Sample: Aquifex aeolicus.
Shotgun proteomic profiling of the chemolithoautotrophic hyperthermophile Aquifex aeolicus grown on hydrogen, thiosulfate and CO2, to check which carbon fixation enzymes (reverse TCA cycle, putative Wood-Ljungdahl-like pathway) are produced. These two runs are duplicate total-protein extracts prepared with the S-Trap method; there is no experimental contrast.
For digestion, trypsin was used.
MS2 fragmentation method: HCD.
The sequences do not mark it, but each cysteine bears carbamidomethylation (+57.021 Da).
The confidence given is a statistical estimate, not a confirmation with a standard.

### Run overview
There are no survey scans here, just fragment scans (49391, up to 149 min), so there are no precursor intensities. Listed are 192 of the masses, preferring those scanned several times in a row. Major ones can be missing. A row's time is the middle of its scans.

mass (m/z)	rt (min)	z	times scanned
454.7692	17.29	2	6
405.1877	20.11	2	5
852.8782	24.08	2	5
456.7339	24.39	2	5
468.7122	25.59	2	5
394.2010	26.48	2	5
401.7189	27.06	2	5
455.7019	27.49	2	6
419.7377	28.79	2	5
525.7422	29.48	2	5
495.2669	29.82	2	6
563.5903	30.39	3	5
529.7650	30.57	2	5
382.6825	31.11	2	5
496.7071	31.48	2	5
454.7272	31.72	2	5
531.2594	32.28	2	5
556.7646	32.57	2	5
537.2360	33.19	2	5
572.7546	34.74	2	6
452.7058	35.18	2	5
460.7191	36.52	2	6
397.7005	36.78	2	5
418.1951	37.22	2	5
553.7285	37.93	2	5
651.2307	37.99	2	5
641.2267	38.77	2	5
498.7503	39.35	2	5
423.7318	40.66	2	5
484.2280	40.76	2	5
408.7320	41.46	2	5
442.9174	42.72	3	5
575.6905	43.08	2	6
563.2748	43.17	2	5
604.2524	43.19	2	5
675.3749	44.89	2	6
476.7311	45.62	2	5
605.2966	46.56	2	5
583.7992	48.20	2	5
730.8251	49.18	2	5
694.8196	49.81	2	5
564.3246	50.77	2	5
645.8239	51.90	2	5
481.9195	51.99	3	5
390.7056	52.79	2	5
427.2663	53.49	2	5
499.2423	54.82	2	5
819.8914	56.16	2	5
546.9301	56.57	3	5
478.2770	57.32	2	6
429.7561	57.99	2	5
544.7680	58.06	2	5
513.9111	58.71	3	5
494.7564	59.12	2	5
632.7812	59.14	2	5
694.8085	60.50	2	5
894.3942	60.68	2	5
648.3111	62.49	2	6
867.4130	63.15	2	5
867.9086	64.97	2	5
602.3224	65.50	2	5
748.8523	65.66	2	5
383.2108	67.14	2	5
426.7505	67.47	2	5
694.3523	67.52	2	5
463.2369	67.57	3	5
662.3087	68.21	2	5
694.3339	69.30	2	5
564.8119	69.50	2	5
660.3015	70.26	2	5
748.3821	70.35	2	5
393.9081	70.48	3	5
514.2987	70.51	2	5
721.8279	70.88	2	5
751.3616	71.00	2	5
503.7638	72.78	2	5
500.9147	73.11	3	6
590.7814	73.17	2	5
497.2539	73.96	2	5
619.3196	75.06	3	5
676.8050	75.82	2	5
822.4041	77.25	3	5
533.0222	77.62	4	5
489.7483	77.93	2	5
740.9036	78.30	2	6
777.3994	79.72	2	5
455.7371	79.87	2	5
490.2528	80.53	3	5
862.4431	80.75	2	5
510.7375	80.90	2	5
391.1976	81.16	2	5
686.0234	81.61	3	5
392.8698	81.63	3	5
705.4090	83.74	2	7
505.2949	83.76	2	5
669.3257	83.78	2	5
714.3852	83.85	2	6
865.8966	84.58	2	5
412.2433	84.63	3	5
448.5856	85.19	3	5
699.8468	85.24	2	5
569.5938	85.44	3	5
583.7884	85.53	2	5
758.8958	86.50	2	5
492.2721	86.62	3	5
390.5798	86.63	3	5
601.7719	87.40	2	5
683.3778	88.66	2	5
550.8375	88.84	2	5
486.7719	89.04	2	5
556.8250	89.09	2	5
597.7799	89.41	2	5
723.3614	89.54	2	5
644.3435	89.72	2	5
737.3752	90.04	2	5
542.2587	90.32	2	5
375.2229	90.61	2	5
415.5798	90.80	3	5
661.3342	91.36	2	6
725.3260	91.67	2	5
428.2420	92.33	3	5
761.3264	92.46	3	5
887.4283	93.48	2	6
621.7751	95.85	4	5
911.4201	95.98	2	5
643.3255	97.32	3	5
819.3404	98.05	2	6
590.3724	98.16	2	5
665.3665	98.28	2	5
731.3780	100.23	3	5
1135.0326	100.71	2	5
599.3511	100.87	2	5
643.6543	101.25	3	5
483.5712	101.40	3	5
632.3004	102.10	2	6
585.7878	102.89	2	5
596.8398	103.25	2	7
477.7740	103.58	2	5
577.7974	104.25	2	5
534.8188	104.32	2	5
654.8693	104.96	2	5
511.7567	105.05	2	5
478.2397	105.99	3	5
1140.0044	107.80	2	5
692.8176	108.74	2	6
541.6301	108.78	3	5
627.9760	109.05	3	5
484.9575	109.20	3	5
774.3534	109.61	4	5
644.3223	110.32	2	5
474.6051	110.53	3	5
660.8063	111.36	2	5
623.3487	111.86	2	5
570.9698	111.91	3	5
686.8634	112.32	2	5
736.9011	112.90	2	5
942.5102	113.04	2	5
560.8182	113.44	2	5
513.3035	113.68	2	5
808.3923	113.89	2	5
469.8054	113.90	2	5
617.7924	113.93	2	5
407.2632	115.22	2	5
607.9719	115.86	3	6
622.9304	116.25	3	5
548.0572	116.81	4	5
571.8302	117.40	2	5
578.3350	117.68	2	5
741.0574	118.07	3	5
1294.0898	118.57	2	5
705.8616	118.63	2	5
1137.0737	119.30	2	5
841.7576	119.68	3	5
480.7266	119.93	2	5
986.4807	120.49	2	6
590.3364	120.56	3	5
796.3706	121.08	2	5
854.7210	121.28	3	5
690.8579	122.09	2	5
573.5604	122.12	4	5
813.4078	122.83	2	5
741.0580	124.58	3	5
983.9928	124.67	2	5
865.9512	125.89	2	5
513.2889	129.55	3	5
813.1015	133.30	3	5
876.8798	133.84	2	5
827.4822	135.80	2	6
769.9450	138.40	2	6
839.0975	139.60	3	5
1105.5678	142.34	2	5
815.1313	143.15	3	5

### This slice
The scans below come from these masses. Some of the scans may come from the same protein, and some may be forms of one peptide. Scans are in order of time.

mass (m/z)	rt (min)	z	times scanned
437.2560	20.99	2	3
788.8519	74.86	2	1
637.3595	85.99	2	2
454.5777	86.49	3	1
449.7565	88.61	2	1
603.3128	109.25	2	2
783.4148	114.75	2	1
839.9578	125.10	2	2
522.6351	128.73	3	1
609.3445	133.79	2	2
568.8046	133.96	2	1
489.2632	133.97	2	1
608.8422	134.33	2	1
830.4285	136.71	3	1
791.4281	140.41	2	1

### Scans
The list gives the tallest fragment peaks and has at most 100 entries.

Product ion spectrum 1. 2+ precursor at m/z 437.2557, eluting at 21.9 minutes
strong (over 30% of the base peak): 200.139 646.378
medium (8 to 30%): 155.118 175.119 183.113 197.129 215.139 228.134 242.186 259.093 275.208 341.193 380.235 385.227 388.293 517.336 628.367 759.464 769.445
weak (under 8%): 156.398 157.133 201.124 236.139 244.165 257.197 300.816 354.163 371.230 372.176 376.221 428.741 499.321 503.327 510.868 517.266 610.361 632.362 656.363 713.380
Interpretation: NIEELKK (very high)
From: SPOR domain-containing protein (aq_1689, O67596)
Peak identities:
| m/z | ion |
|---|---|
| 200.139 | a2 |
| 228.134 | b2 |
| 242.186 | internal LK |
| 257.197 | y2-H2O |
| 259.093 | internal EE |
| 275.208 | y2 |
| 371.230 | y6-H2O²⁺ |
| 372.176 | internal IEE |
| 380.235 | y6²⁺ |
| 388.293 | y3 |
| 428.741 | p-NH3²⁺ |
| 499.321 | y4-H2O |
| 517.336 | y4 |
| 628.367 | y5-H2O |
| 646.378 | y5 |
| 759.464 | y6 |

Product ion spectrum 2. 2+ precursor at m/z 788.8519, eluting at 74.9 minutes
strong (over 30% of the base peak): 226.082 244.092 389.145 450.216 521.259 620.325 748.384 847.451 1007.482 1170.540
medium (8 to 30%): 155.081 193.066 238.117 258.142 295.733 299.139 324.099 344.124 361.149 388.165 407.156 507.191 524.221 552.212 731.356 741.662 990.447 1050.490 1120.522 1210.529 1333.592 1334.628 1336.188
Interpretation: ENYYCVQVASSEK (very high)
From: SPOR domain-containing protein (aq_1689, O67596)
Peak identities:
| m/z | ion |
|---|---|
| 226.082 | b2-H2O |
| 244.092 | b2 |
| 258.142 | y2-H2O |
| 324.099 | internal YC |
| 388.165 | internal CVQ |
| 389.145 | b3-H2O |
| 407.156 | b3 |
| 450.216 | y4 |
| 521.259 | y5 |
| 552.212 | b4-H2O |
| 620.325 | y6 |
| 731.356 | y7-NH3 |
| 748.384 | y7 |
| 847.451 | y8 |
| 990.447 | y9-NH3 |
| 1007.482 | y9 |
| 1170.540 | y10 |

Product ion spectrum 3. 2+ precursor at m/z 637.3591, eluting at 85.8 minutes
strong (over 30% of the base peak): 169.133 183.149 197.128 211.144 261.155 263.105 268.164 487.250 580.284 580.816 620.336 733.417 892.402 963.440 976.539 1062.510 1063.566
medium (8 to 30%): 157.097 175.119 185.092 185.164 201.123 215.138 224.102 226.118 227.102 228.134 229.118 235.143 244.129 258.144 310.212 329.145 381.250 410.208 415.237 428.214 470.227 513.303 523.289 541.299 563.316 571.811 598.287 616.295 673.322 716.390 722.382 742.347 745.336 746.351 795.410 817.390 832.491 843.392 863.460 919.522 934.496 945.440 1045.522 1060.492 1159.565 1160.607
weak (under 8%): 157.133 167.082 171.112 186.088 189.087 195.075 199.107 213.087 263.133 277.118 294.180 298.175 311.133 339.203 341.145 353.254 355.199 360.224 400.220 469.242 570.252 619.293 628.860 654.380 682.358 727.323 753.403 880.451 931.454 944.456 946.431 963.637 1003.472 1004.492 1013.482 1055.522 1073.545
Interpretation: LPSGSVIGTSSLR (very high)
From: Porphobilinogen deaminase (hemC, O66621)
Peak identities:
| m/z | ion |
|---|---|
| 175.119 | y1 |
| 183.149 | a2 |
| 211.144 | b2 |
| 226.118 | internal GSV-H2O |
| 244.129 | internal GSV |
| 298.175 | b3 |
| 329.145 | internal PSGS |
| 355.199 | b4 |
| 428.214 | internal PSGSV |
| 513.303 | a6 |
| 523.289 | b6-H2O |
| 541.299 | b6 |
| 563.316 | y5 |
| 571.811 | y12-H2O²⁺ |
| 580.816 | y12²⁺ |
| 620.336 | y6 |
| 654.380 | b7 |
| 716.390 | y7-NH3 |
| 733.417 | y7 |
| 832.491 | y8 |
| 919.522 | y9 |
| 976.539 | y10 |
| 1063.566 | y11 |

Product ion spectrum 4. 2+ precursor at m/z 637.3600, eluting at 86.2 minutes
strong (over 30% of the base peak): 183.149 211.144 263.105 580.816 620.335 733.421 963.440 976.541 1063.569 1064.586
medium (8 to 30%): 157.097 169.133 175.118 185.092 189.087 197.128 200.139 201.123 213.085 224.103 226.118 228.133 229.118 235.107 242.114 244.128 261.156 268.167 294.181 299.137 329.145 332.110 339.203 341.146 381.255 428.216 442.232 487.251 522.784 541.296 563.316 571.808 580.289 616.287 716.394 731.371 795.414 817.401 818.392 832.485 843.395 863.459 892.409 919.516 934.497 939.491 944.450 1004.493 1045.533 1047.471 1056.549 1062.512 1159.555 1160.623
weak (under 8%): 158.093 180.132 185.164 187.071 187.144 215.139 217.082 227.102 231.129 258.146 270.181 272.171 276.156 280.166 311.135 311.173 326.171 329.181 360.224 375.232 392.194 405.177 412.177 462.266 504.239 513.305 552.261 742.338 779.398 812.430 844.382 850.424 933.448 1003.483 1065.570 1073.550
The same precursor as scan 3 and at about the same time. Shared peaks include scan 3's y5, y6, y7, y8, y9, y10, y11 and y12²⁺.
Interpretation: LPSGSVIGTSSLR (very high)
From: Porphobilinogen deaminase (hemC, O66621)
Peak identities:
| m/z | ion |
|---|---|
| 158.093 | y1-NH3 |
| 175.118 | y1 |
| 183.149 | a2 |
| 211.144 | b2 |
| 224.103 | internal PSG-H2O |
| 226.118 | internal GSV-H2O |
| 242.114 | internal PSG |
| 244.128 | internal GSV |
| 270.181 | a3 |
| 280.166 | b3-H2O |
| 329.145 | internal PSGS |
| 375.232 | y3 |
| 428.216 | internal PSGSV |
| 442.232 | b5 |
| 462.266 | y4 |
| 513.305 | a6 |
| 541.296 | b6 |
| 563.316 | y5 |
| 571.808 | y12-H2O²⁺ |
| 580.816 | y12²⁺ |
| 620.335 | y6 |
| 716.394 | y7-NH3 |
| 733.421 | y7 |
| 832.485 | y8 |
| 919.516 | y9 |
| 976.541 | y10 |
| 1063.569 | y11 |
| 1160.623 | y12 |

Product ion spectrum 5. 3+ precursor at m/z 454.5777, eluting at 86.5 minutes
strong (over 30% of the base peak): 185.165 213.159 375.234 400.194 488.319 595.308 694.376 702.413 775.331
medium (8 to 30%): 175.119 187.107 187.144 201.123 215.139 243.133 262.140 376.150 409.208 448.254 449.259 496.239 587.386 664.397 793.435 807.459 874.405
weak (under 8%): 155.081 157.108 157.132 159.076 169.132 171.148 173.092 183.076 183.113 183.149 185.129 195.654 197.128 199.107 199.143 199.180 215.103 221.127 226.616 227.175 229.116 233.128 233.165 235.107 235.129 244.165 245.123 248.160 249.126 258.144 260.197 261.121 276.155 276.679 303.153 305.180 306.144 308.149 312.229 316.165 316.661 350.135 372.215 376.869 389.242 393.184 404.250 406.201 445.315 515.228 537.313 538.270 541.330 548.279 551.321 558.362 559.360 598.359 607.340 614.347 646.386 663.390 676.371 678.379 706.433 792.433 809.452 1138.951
Interpretation: RENPYDVLISR (very high)
From: Porphobilinogen deaminase (hemC, O66621)
Peak identities:
| m/z | ion |
|---|---|
| 157.108 | y1-H2O |
| 175.119 | y1 |
| 245.123 | y2-NH3 |
| 249.126 | b4²⁺ |
| 375.234 | y3 |
| 376.150 | internal PYD |
| 400.194 | b3 |
| 488.319 | y4 |
| 587.386 | y5 |
| 702.413 | y6 |
| 775.331 | b6 |
| 874.405 | b7 |

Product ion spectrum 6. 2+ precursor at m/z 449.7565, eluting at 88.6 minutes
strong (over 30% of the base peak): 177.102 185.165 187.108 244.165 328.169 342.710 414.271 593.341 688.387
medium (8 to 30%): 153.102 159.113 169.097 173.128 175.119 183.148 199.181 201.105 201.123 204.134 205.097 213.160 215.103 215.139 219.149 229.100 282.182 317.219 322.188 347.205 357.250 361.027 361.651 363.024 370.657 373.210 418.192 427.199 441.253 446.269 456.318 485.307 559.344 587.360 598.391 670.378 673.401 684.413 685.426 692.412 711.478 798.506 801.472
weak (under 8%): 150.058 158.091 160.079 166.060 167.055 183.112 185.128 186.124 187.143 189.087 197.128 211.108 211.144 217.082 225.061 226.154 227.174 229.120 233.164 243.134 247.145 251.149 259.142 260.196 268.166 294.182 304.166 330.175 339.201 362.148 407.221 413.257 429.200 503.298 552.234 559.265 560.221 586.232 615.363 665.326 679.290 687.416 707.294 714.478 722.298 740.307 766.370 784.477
Interpretation: DVPMVIPK (moderate)
From: Porphobilinogen deaminase (hemC, O66621), if the peptide is right
Peak identities:
| m/z | ion |
|---|---|
| 187.108 | a2 |
| 215.103 | b2 |
| 226.154 | y2-H2O |
| 244.165 | y2 |
| 294.182 | y5²⁺ |
| 342.710 | y6²⁺ |
| 357.250 | y3 |
| 456.318 | y4 |
| 587.360 | y5 |
| 684.413 | y6 |
Probable co-eluting peptide: GFVFVATR (2+, m/z 448.75): y1 175.119, b2 205.097, b3 304.166, y3 347.205, y4 446.269, y5 593.341, y6 692.412

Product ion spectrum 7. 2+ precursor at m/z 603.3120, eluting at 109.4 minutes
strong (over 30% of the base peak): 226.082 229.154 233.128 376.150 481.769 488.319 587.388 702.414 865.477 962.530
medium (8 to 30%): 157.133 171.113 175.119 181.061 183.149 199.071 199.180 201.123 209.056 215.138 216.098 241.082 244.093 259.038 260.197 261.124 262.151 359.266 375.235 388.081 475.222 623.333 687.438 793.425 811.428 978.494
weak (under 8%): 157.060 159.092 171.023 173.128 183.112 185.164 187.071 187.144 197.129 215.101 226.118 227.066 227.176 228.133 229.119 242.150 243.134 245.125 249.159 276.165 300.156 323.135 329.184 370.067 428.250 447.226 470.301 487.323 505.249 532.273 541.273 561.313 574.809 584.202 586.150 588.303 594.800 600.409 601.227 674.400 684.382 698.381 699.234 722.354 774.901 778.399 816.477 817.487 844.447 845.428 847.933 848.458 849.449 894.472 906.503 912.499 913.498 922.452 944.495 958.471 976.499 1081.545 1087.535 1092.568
Against scan 5, this peptide measures about 156.10 Da lighter. Shared peaks include that scan's y1, y3, y4, y5 and y6. Shifted by that mass: that scan's b3 to 244.093 (b2 here).
Interpretation: ENPYDVLISR (very high)
From: Porphobilinogen deaminase (hemC, O66621)
Peak identities:
| m/z | ion |
|---|---|
| 173.128 | internal IS-CO |
| 175.119 | y1 |
| 183.112 | internal IS-H2O |
| 199.180 | internal LI-CO |
| 201.123 | internal IS |
| 215.101 | internal DV |
| 216.098 | a2 |
| 226.082 | b2-H2O |
| 227.066 | b2-NH3 |
| 227.176 | internal LI |
| 233.128 | internal PY-CO |
| 244.093 | b2 |
| 245.125 | y2-NH3 |
| 261.124 | internal PY |
| 262.151 | y2 |
| 323.135 | b3-H2O |
| 375.235 | y3 |
| 376.150 | internal PYD |
| 475.222 | internal PYDV |
| 481.769 | y8²⁺ |
| 488.319 | y4 |
| 587.388 | y5 |
| 588.303 | internal PYDVL |
| 594.800 | p-NH3²⁺ |
| 601.227 | b5-H2O |
| 702.414 | y6 |
| 848.458 | y7-NH3 |
| 865.477 | y7 |
| 962.530 | y8 |

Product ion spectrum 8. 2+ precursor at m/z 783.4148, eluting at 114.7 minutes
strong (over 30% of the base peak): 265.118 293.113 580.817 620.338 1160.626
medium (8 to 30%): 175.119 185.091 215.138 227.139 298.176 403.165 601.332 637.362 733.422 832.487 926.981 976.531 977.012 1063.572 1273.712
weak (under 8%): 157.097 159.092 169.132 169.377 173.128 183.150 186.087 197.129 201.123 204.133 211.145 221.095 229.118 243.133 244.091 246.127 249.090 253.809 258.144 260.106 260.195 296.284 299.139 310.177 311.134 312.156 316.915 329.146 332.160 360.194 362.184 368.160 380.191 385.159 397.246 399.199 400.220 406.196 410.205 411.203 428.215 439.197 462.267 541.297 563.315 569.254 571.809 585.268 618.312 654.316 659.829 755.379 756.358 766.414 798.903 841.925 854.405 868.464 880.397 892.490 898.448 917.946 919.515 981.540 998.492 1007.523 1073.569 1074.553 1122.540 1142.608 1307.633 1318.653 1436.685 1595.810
Against scan 4, this peptide measures about 292.11 Da heavier. The peaks in common include scan 4's y5, y6, y7, y8, y9, y11, y12 and y12²⁺.
Interpretation: YELPSGSVIGTSSLR (very high)
From: Porphobilinogen deaminase (hemC, O66621)
Peak identities:
| m/z | ion |
|---|---|
| 157.097 | internal PS-CO |
| 173.128 | internal SL-CO |
| 175.119 | y1 |
| 183.150 | internal LP-CO |
| 185.091 | internal PS |
| 201.123 | internal SL |
| 211.145 | internal LP |
| 215.138 | internal EL-CO |
| 243.133 | internal EL |
| 265.118 | a2 |
| 293.113 | b2 |
| 298.176 | internal LPS |
| 329.146 | internal PSGS |
| 406.196 | b3 |
| 428.215 | internal PSGSV |
| 462.267 | y4 |
| 541.297 | internal PSGSVI |
| 563.315 | y5 |
| 571.809 | y12-H2O²⁺ |
| 580.817 | y12²⁺ |
| 620.338 | y6 |
| 637.362 | y13²⁺ |
| 733.422 | y7 |
| 832.487 | y8 |
| 919.515 | y9 |
| 1063.572 | y11 |
| 1142.608 | y12-H2O |
| 1160.626 | y12 |
| 1273.712 | y13 |

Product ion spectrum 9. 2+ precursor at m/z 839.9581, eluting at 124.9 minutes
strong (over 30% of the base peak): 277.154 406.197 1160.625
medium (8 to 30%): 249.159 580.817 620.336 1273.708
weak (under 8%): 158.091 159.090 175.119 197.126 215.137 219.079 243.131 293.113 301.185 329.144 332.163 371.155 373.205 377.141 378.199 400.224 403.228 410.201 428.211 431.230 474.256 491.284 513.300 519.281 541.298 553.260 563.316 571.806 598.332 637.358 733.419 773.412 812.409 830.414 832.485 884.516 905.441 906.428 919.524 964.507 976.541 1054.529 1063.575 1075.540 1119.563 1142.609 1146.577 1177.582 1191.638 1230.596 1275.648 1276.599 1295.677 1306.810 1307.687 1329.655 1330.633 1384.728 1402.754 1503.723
Compared with scan 8, the neutral mass is about 113.09 Da heavier. Recurring here: that scan's y7, y8, y9, y11, y12, y12²⁺, y13 and y13²⁺. Moved by the same mass: scan 8's b2 to 406.197 (b3 here), b3 to 519.281 (b4 here).
Interpretation: LYELPSGSVIGTSSLR (very high)
From: Porphobilinogen deaminase (hemC, O66621)
Peak identities:
| m/z | ion |
|---|---|
| 158.091 | y1-NH3 |
| 175.119 | y1 |
| 249.159 | a2 |
| 277.154 | b2 |
| 293.113 | internal YE |
| 329.144 | internal PSGS |
| 378.199 | a3 |
| 406.197 | b3 |
| 428.211 | internal PSGSV |
| 491.284 | a4 |
| 519.281 | b4 |
| 541.298 | internal PSGSVI |
| 563.316 | y5 |
| 571.806 | y12-H2O²⁺ |
| 580.817 | y12²⁺ |
| 620.336 | y6 |
| 637.358 | y13²⁺ |
| 733.419 | y7 |
| 832.485 | y8 |
| 919.524 | y9 |
| 976.541 | y10 |
| 1063.575 | y11 |
| 1142.609 | y12-H2O |
| 1160.625 | y12 |
| 1273.708 | y13 |
| 1402.754 | y14 |

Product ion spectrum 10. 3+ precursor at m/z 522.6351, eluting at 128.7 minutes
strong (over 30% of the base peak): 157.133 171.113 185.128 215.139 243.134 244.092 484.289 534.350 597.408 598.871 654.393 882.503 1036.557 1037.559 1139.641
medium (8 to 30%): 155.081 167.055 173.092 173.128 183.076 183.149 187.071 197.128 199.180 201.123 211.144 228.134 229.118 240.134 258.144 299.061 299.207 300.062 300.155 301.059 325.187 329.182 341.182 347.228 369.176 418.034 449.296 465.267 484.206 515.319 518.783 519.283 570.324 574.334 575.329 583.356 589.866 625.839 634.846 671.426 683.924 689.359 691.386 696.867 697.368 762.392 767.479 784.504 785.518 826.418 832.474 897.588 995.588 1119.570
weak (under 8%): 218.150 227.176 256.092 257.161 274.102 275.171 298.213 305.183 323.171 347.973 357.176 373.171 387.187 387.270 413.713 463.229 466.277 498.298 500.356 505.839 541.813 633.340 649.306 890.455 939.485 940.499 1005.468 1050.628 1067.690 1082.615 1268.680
Interpretation: ALLEGSIDLAVHSLK (very high)
From: Porphobilinogen deaminase (hemC, O66621)
Peak identities:
| m/z | ion |
|---|---|
| 157.133 | a2 |
| 185.128 | b2 |
| 240.134 | internal GSI-H2O |
| 256.092 | internal EGS-H2O |
| 258.144 | internal GSI |
| 274.102 | internal EGS |
| 298.213 | b3 |
| 300.155 | internal LEG |
| 347.228 | y3 |
| 373.171 | internal GSID |
| 387.187 | internal LEGS |
| 466.277 | y4-H2O |
| 484.289 | y4 |
| 498.298 | y9²⁺ |
| 541.813 | y10²⁺ |
| 570.324 | y11²⁺ |
| 583.356 | y5 |
| 625.839 | y12-H2O²⁺ |
| 634.846 | y12²⁺ |
| 654.393 | y6 |
| 691.386 | y13²⁺ |
| 767.479 | y7 |
| 882.503 | y8 |
| 995.588 | y9 |
| 1082.615 | b11 |
| 1139.641 | y11 |
| 1268.680 | y12 |
Probable co-eluting peptide: GLGADLPLHDWLQK (3+, m/z 521.62): b2 171.113, b3 228.134, y2 275.171, y4 574.334, y5 689.359, y6 826.418, y8 1036.557

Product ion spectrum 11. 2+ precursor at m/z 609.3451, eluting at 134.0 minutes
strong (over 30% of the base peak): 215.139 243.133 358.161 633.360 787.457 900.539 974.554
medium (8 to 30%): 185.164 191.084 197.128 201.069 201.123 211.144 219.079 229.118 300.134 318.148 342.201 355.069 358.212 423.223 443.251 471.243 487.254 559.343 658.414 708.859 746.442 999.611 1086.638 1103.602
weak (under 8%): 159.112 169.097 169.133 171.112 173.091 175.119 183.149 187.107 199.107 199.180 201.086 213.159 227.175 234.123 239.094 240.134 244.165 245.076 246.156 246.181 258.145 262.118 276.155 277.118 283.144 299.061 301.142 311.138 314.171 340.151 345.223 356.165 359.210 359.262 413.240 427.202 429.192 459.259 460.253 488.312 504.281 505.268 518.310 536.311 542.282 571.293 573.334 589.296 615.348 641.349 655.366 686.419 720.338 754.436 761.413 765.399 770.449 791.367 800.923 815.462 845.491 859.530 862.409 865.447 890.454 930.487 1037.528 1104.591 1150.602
Interpretation: LEDLIPLFEK at M+1 (very high)
From: SPOR domain-containing protein (aq_1689, O67596)
Peak identities:
| m/z | ion |
|---|---|
| 215.139 | a2 |
| 243.133 | b2 |
| 258.145 | y2-H2O |
| 276.155 | y2 |
| 340.151 | b3-H2O |
| 342.201 | internal DLI |
| 358.161 | b3 |
| 358.212 | internal PLF |
| 423.223 | y3 |
| 443.251 | a4 |
| 471.243 | b4 |
| 487.254 | internal PLFE |
| 536.311 | y4 |
| 615.348 | y5-H2O |
| 633.360 | y5 |
| 746.442 | y6 |
| 859.530 | y7 |
| 974.554 | y8 |
| 1103.602 | y9 |

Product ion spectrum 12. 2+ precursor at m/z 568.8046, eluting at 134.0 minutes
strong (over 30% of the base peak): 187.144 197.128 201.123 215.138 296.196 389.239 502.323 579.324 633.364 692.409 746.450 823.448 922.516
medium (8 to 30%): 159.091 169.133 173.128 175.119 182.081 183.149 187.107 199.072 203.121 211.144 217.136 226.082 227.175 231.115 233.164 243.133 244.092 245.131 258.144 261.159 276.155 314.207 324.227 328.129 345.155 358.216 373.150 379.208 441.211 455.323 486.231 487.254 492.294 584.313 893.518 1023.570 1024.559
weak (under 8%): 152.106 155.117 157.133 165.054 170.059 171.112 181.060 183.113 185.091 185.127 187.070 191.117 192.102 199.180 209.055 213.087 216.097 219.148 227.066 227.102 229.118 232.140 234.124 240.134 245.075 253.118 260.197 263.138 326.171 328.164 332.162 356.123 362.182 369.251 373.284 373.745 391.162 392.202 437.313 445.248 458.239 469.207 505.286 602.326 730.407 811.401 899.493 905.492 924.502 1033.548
Interpretation: ENFLMLLEK (very high)
From: SPOR domain-containing protein (aq_1689, O67596)
Peak identities:
| m/z | ion |
|---|---|
| 216.097 | a2 |
| 226.082 | b2-H2O |
| 227.066 | b2-NH3 |
| 244.092 | b2 |
| 258.144 | y2-H2O |
| 276.155 | y2 |
| 358.216 | internal LML |
| 373.150 | b3-H2O |
| 389.239 | y3 |
| 391.162 | b3 |
| 392.202 | internal FLM |
| 486.231 | b4-H2O |
| 502.323 | y4 |
| 505.286 | internal FLML |
| 633.364 | y5 |
| 746.450 | y6 |
| 893.518 | y7 |
Probable co-eluting peptide: LTVMISIFGR (2+, m/z 568.83): y1 175.119, b2 215.138, y2 232.140, b3 314.207, y3 379.208, b4 445.248, y4 492.294, y5 579.324, y6 692.409, y7 823.448, y8 922.516, y9 1023.570

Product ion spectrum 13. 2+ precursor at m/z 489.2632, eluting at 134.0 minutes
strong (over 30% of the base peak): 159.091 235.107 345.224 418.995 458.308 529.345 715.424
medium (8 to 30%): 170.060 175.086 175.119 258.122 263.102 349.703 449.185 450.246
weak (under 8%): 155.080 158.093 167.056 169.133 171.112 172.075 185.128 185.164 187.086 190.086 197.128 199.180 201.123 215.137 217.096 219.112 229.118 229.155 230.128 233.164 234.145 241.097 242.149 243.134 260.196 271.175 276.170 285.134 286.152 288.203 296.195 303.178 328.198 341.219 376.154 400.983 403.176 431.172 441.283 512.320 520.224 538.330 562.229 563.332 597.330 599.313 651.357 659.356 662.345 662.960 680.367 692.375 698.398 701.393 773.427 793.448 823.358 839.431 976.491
Interpretation: DFWALGLR (very high)
From: SPOR domain-containing protein (aq_1689, O67596)
Peak identities:
| m/z | ion |
|---|---|
| 158.093 | y1-NH3 |
| 159.091 | imm(W) |
| 171.112 | internal LG |
| 175.119 | y1 |
| 185.128 | internal AL |
| 230.128 | internal WA-CO |
| 235.107 | a2 |
| 242.149 | internal ALG |
| 258.122 | internal WA |
| 263.102 | b2 |
| 271.175 | y2-NH3 |
| 288.203 | y2 |
| 328.198 | y3-NH3 |
| 345.224 | y3 |
| 349.703 | y6-NH3²⁺ |
| 431.172 | b3-H2O |
| 441.283 | y4-NH3 |
| 449.185 | b3 |
| 458.308 | y4 |
| 512.320 | y5-NH3 |
| 529.345 | y5 |
| 698.398 | y6-NH3 |
| 715.424 | y6 |

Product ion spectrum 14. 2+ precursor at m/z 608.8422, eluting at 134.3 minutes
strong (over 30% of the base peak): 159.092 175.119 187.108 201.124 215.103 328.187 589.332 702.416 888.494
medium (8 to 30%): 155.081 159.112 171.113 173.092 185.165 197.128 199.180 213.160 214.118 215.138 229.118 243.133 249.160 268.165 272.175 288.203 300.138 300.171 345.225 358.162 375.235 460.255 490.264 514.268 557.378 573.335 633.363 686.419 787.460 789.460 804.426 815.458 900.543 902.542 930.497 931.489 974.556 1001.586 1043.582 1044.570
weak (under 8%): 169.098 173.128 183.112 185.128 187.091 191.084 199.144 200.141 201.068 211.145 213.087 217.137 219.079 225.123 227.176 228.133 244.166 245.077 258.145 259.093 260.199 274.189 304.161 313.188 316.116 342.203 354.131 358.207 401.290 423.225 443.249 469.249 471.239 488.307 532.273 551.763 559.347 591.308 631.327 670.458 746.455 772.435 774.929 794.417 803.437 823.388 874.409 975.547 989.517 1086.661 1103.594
Interpretation: LEDLIPLFEK (low)
From: SPOR domain-containing protein (aq_1689, O67596), if the peptide is right
Peak identities:
| m/z | ion |
|---|---|
| 215.138 | a2 |
| 225.123 | b2-H2O |
| 243.133 | b2 |
| 258.145 | y2-H2O |
| 358.162 | b3 |
| 423.225 | y3 |
| 443.249 | a4 |
| 471.239 | b4 |
| 633.363 | y5 |
| 746.455 | y6 |
| 974.556 | y8 |
| 1103.594 | y9 |

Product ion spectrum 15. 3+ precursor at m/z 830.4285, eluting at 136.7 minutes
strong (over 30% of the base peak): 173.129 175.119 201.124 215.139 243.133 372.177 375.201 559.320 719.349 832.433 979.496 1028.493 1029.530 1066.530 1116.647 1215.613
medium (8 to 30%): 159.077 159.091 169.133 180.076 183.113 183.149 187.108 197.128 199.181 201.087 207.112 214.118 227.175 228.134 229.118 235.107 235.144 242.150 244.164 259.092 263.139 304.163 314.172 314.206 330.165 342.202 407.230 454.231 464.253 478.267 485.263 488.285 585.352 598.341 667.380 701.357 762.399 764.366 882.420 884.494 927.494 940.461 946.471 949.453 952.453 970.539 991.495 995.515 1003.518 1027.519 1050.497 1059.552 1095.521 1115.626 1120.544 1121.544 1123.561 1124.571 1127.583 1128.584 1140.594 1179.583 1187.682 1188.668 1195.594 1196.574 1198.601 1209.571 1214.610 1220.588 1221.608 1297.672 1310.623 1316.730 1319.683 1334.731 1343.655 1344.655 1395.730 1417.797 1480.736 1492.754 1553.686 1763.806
Interpretation: IEELIKPLN(+0.98)NEESFLCAIAER (low) / IEELIKPLNN(+0.98)EESFLCAIAER (low)
The peaks do not settle the modification site.
From: Porphobilinogen deaminase (hemC, O66621)
Peak identities for the leading candidate:
| m/z | ion |
|---|---|
| 175.119 | y1 |
| 215.139 | a2 |
| 243.133 | b2 |
| 304.163 | y2 |
| 314.172 | internal IAE |
| 372.177 | b3 |
| 375.201 | y3 |
| 485.263 | b4 |
| 488.285 | y4 |
| 559.320 | y5 |
| 598.341 | b5 |
| 719.349 | y6 |
| 832.433 | y7 |
| 882.420 | y15²⁺ |
| 946.471 | y16²⁺ |
| 979.496 | y8 |
| 1059.552 | y18²⁺ |
| 1066.530 | y9 |
| 1179.583 | y20-H2O²⁺ |
| 1195.594 | y10 |
| 1492.754 | b13-H2O |
| 1553.686 | y13 |
| 1763.806 | y15 |

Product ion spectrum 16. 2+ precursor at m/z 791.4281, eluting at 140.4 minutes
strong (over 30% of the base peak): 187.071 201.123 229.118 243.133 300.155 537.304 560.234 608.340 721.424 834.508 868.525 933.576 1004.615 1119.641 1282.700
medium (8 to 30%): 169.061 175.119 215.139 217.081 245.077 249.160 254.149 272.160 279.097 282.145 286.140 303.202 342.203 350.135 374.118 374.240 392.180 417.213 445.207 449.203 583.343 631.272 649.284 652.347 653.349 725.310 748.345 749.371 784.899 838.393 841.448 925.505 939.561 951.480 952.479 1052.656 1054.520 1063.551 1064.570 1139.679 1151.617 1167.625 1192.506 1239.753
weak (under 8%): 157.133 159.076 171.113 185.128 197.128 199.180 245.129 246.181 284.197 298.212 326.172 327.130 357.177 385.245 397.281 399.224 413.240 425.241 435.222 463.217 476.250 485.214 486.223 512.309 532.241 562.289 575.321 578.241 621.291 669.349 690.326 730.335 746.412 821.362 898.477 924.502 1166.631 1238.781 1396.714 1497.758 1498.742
Interpretation: EGLYDAVILAYAGVK (very high)
From: Porphobilinogen deaminase (hemC, O66621)
Peak identities:
| m/z | ion |
|---|---|
| 157.133 | internal LA-CO |
| 159.076 | a2 |
| 169.061 | b2-H2O |
| 171.113 | internal GL |
| 185.128 | internal LA |
| 187.071 | b2 |
| 246.181 | y2 |
| 272.160 | a3 |
| 279.097 | internal YD |
| 282.145 | b3-H2O |
| 284.197 | internal AVI |
| 286.140 | internal DAV |
| 298.212 | internal ILA |
| 300.155 | b3 |
| 303.202 | y3 |
| 350.135 | internal YDA |
| 374.240 | y4 |
| 392.180 | internal LYD |
| 397.281 | internal AVIL |
| 399.224 | internal DAVI |
| 435.222 | a4 |
| 445.207 | b4-H2O |
| 449.203 | internal GLYD |
| 463.217 | b4 |
| 537.304 | y5 |
| 560.234 | b5-H2O |
| 578.241 | b5 |
| 608.340 | y6 |
| 621.291 | a6 |
| 631.272 | b6-H2O |
| 649.284 | b6 |
| 721.424 | y7 |
| 730.335 | b7-H2O |
| 748.345 | b7 |
| 834.508 | y8 |
| 933.576 | y9 |
| 1004.615 | y10 |
| 1119.641 | y11 |
| 1282.700 | y12 |
Probable co-eluting peptide: LEVVSIAPLIGEAIR (2+, m/z 790.47): y1 175.119, b2 243.133, b3 342.203, y8 868.525, y9 939.561, y11 1139.679

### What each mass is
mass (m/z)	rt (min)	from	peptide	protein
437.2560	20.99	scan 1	NIEELKK	SPOR domain-containing protein (O67596)
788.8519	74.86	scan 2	ENYYCVQVASSEK	SPOR domain-containing protein (O67596)
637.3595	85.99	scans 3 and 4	LPSGSVIGTSSLR	hemC
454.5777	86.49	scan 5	RENPYDVLISR	hemC
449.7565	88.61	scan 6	DVPMVIPK (uncertain)	hemC, if the peptide is right
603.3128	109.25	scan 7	ENPYDVLISR	hemC
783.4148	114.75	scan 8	YELPSGSVIGTSSLR	hemC
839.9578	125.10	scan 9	LYELPSGSVIGTSSLR	hemC
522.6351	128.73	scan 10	ALLEGSIDLAVHSLK	hemC
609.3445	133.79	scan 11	LEDLIPLFEK at M+1	SPOR domain-containing protein (O67596)
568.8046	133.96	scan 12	ENFLMLLEK	SPOR domain-containing protein (O67596)
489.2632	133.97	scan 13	DFWALGLR	SPOR domain-containing protein (O67596)
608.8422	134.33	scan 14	LEDLIPLFEK (uncertain)	SPOR domain-containing protein (O67596), if the peptide is right
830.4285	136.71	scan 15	IEELIKPLN(+0.98)NEESFLCAIAER (site uncertain)	hemC
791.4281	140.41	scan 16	EGLYDAVILAYAGVK	hemC

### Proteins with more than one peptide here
- Scans 1, 2, 11, 12 and 13: 5 peptides of SPOR domain-containing protein (aq_1689, O67596). These scans cover residues 22-44, 123-138 and 376-383 of its 514 residues. Scan 14 may belong here too.
- Scans 3, 4, 5, 7, 8, 9, 10, 15 and 16: 8 peptides of Porphobilinogen deaminase (hemC, O66621). These scans cover residues 65-79, 97-107, 112-127, 157-171 and 206-226 of its 304 residues. Scan 6 may belong here too.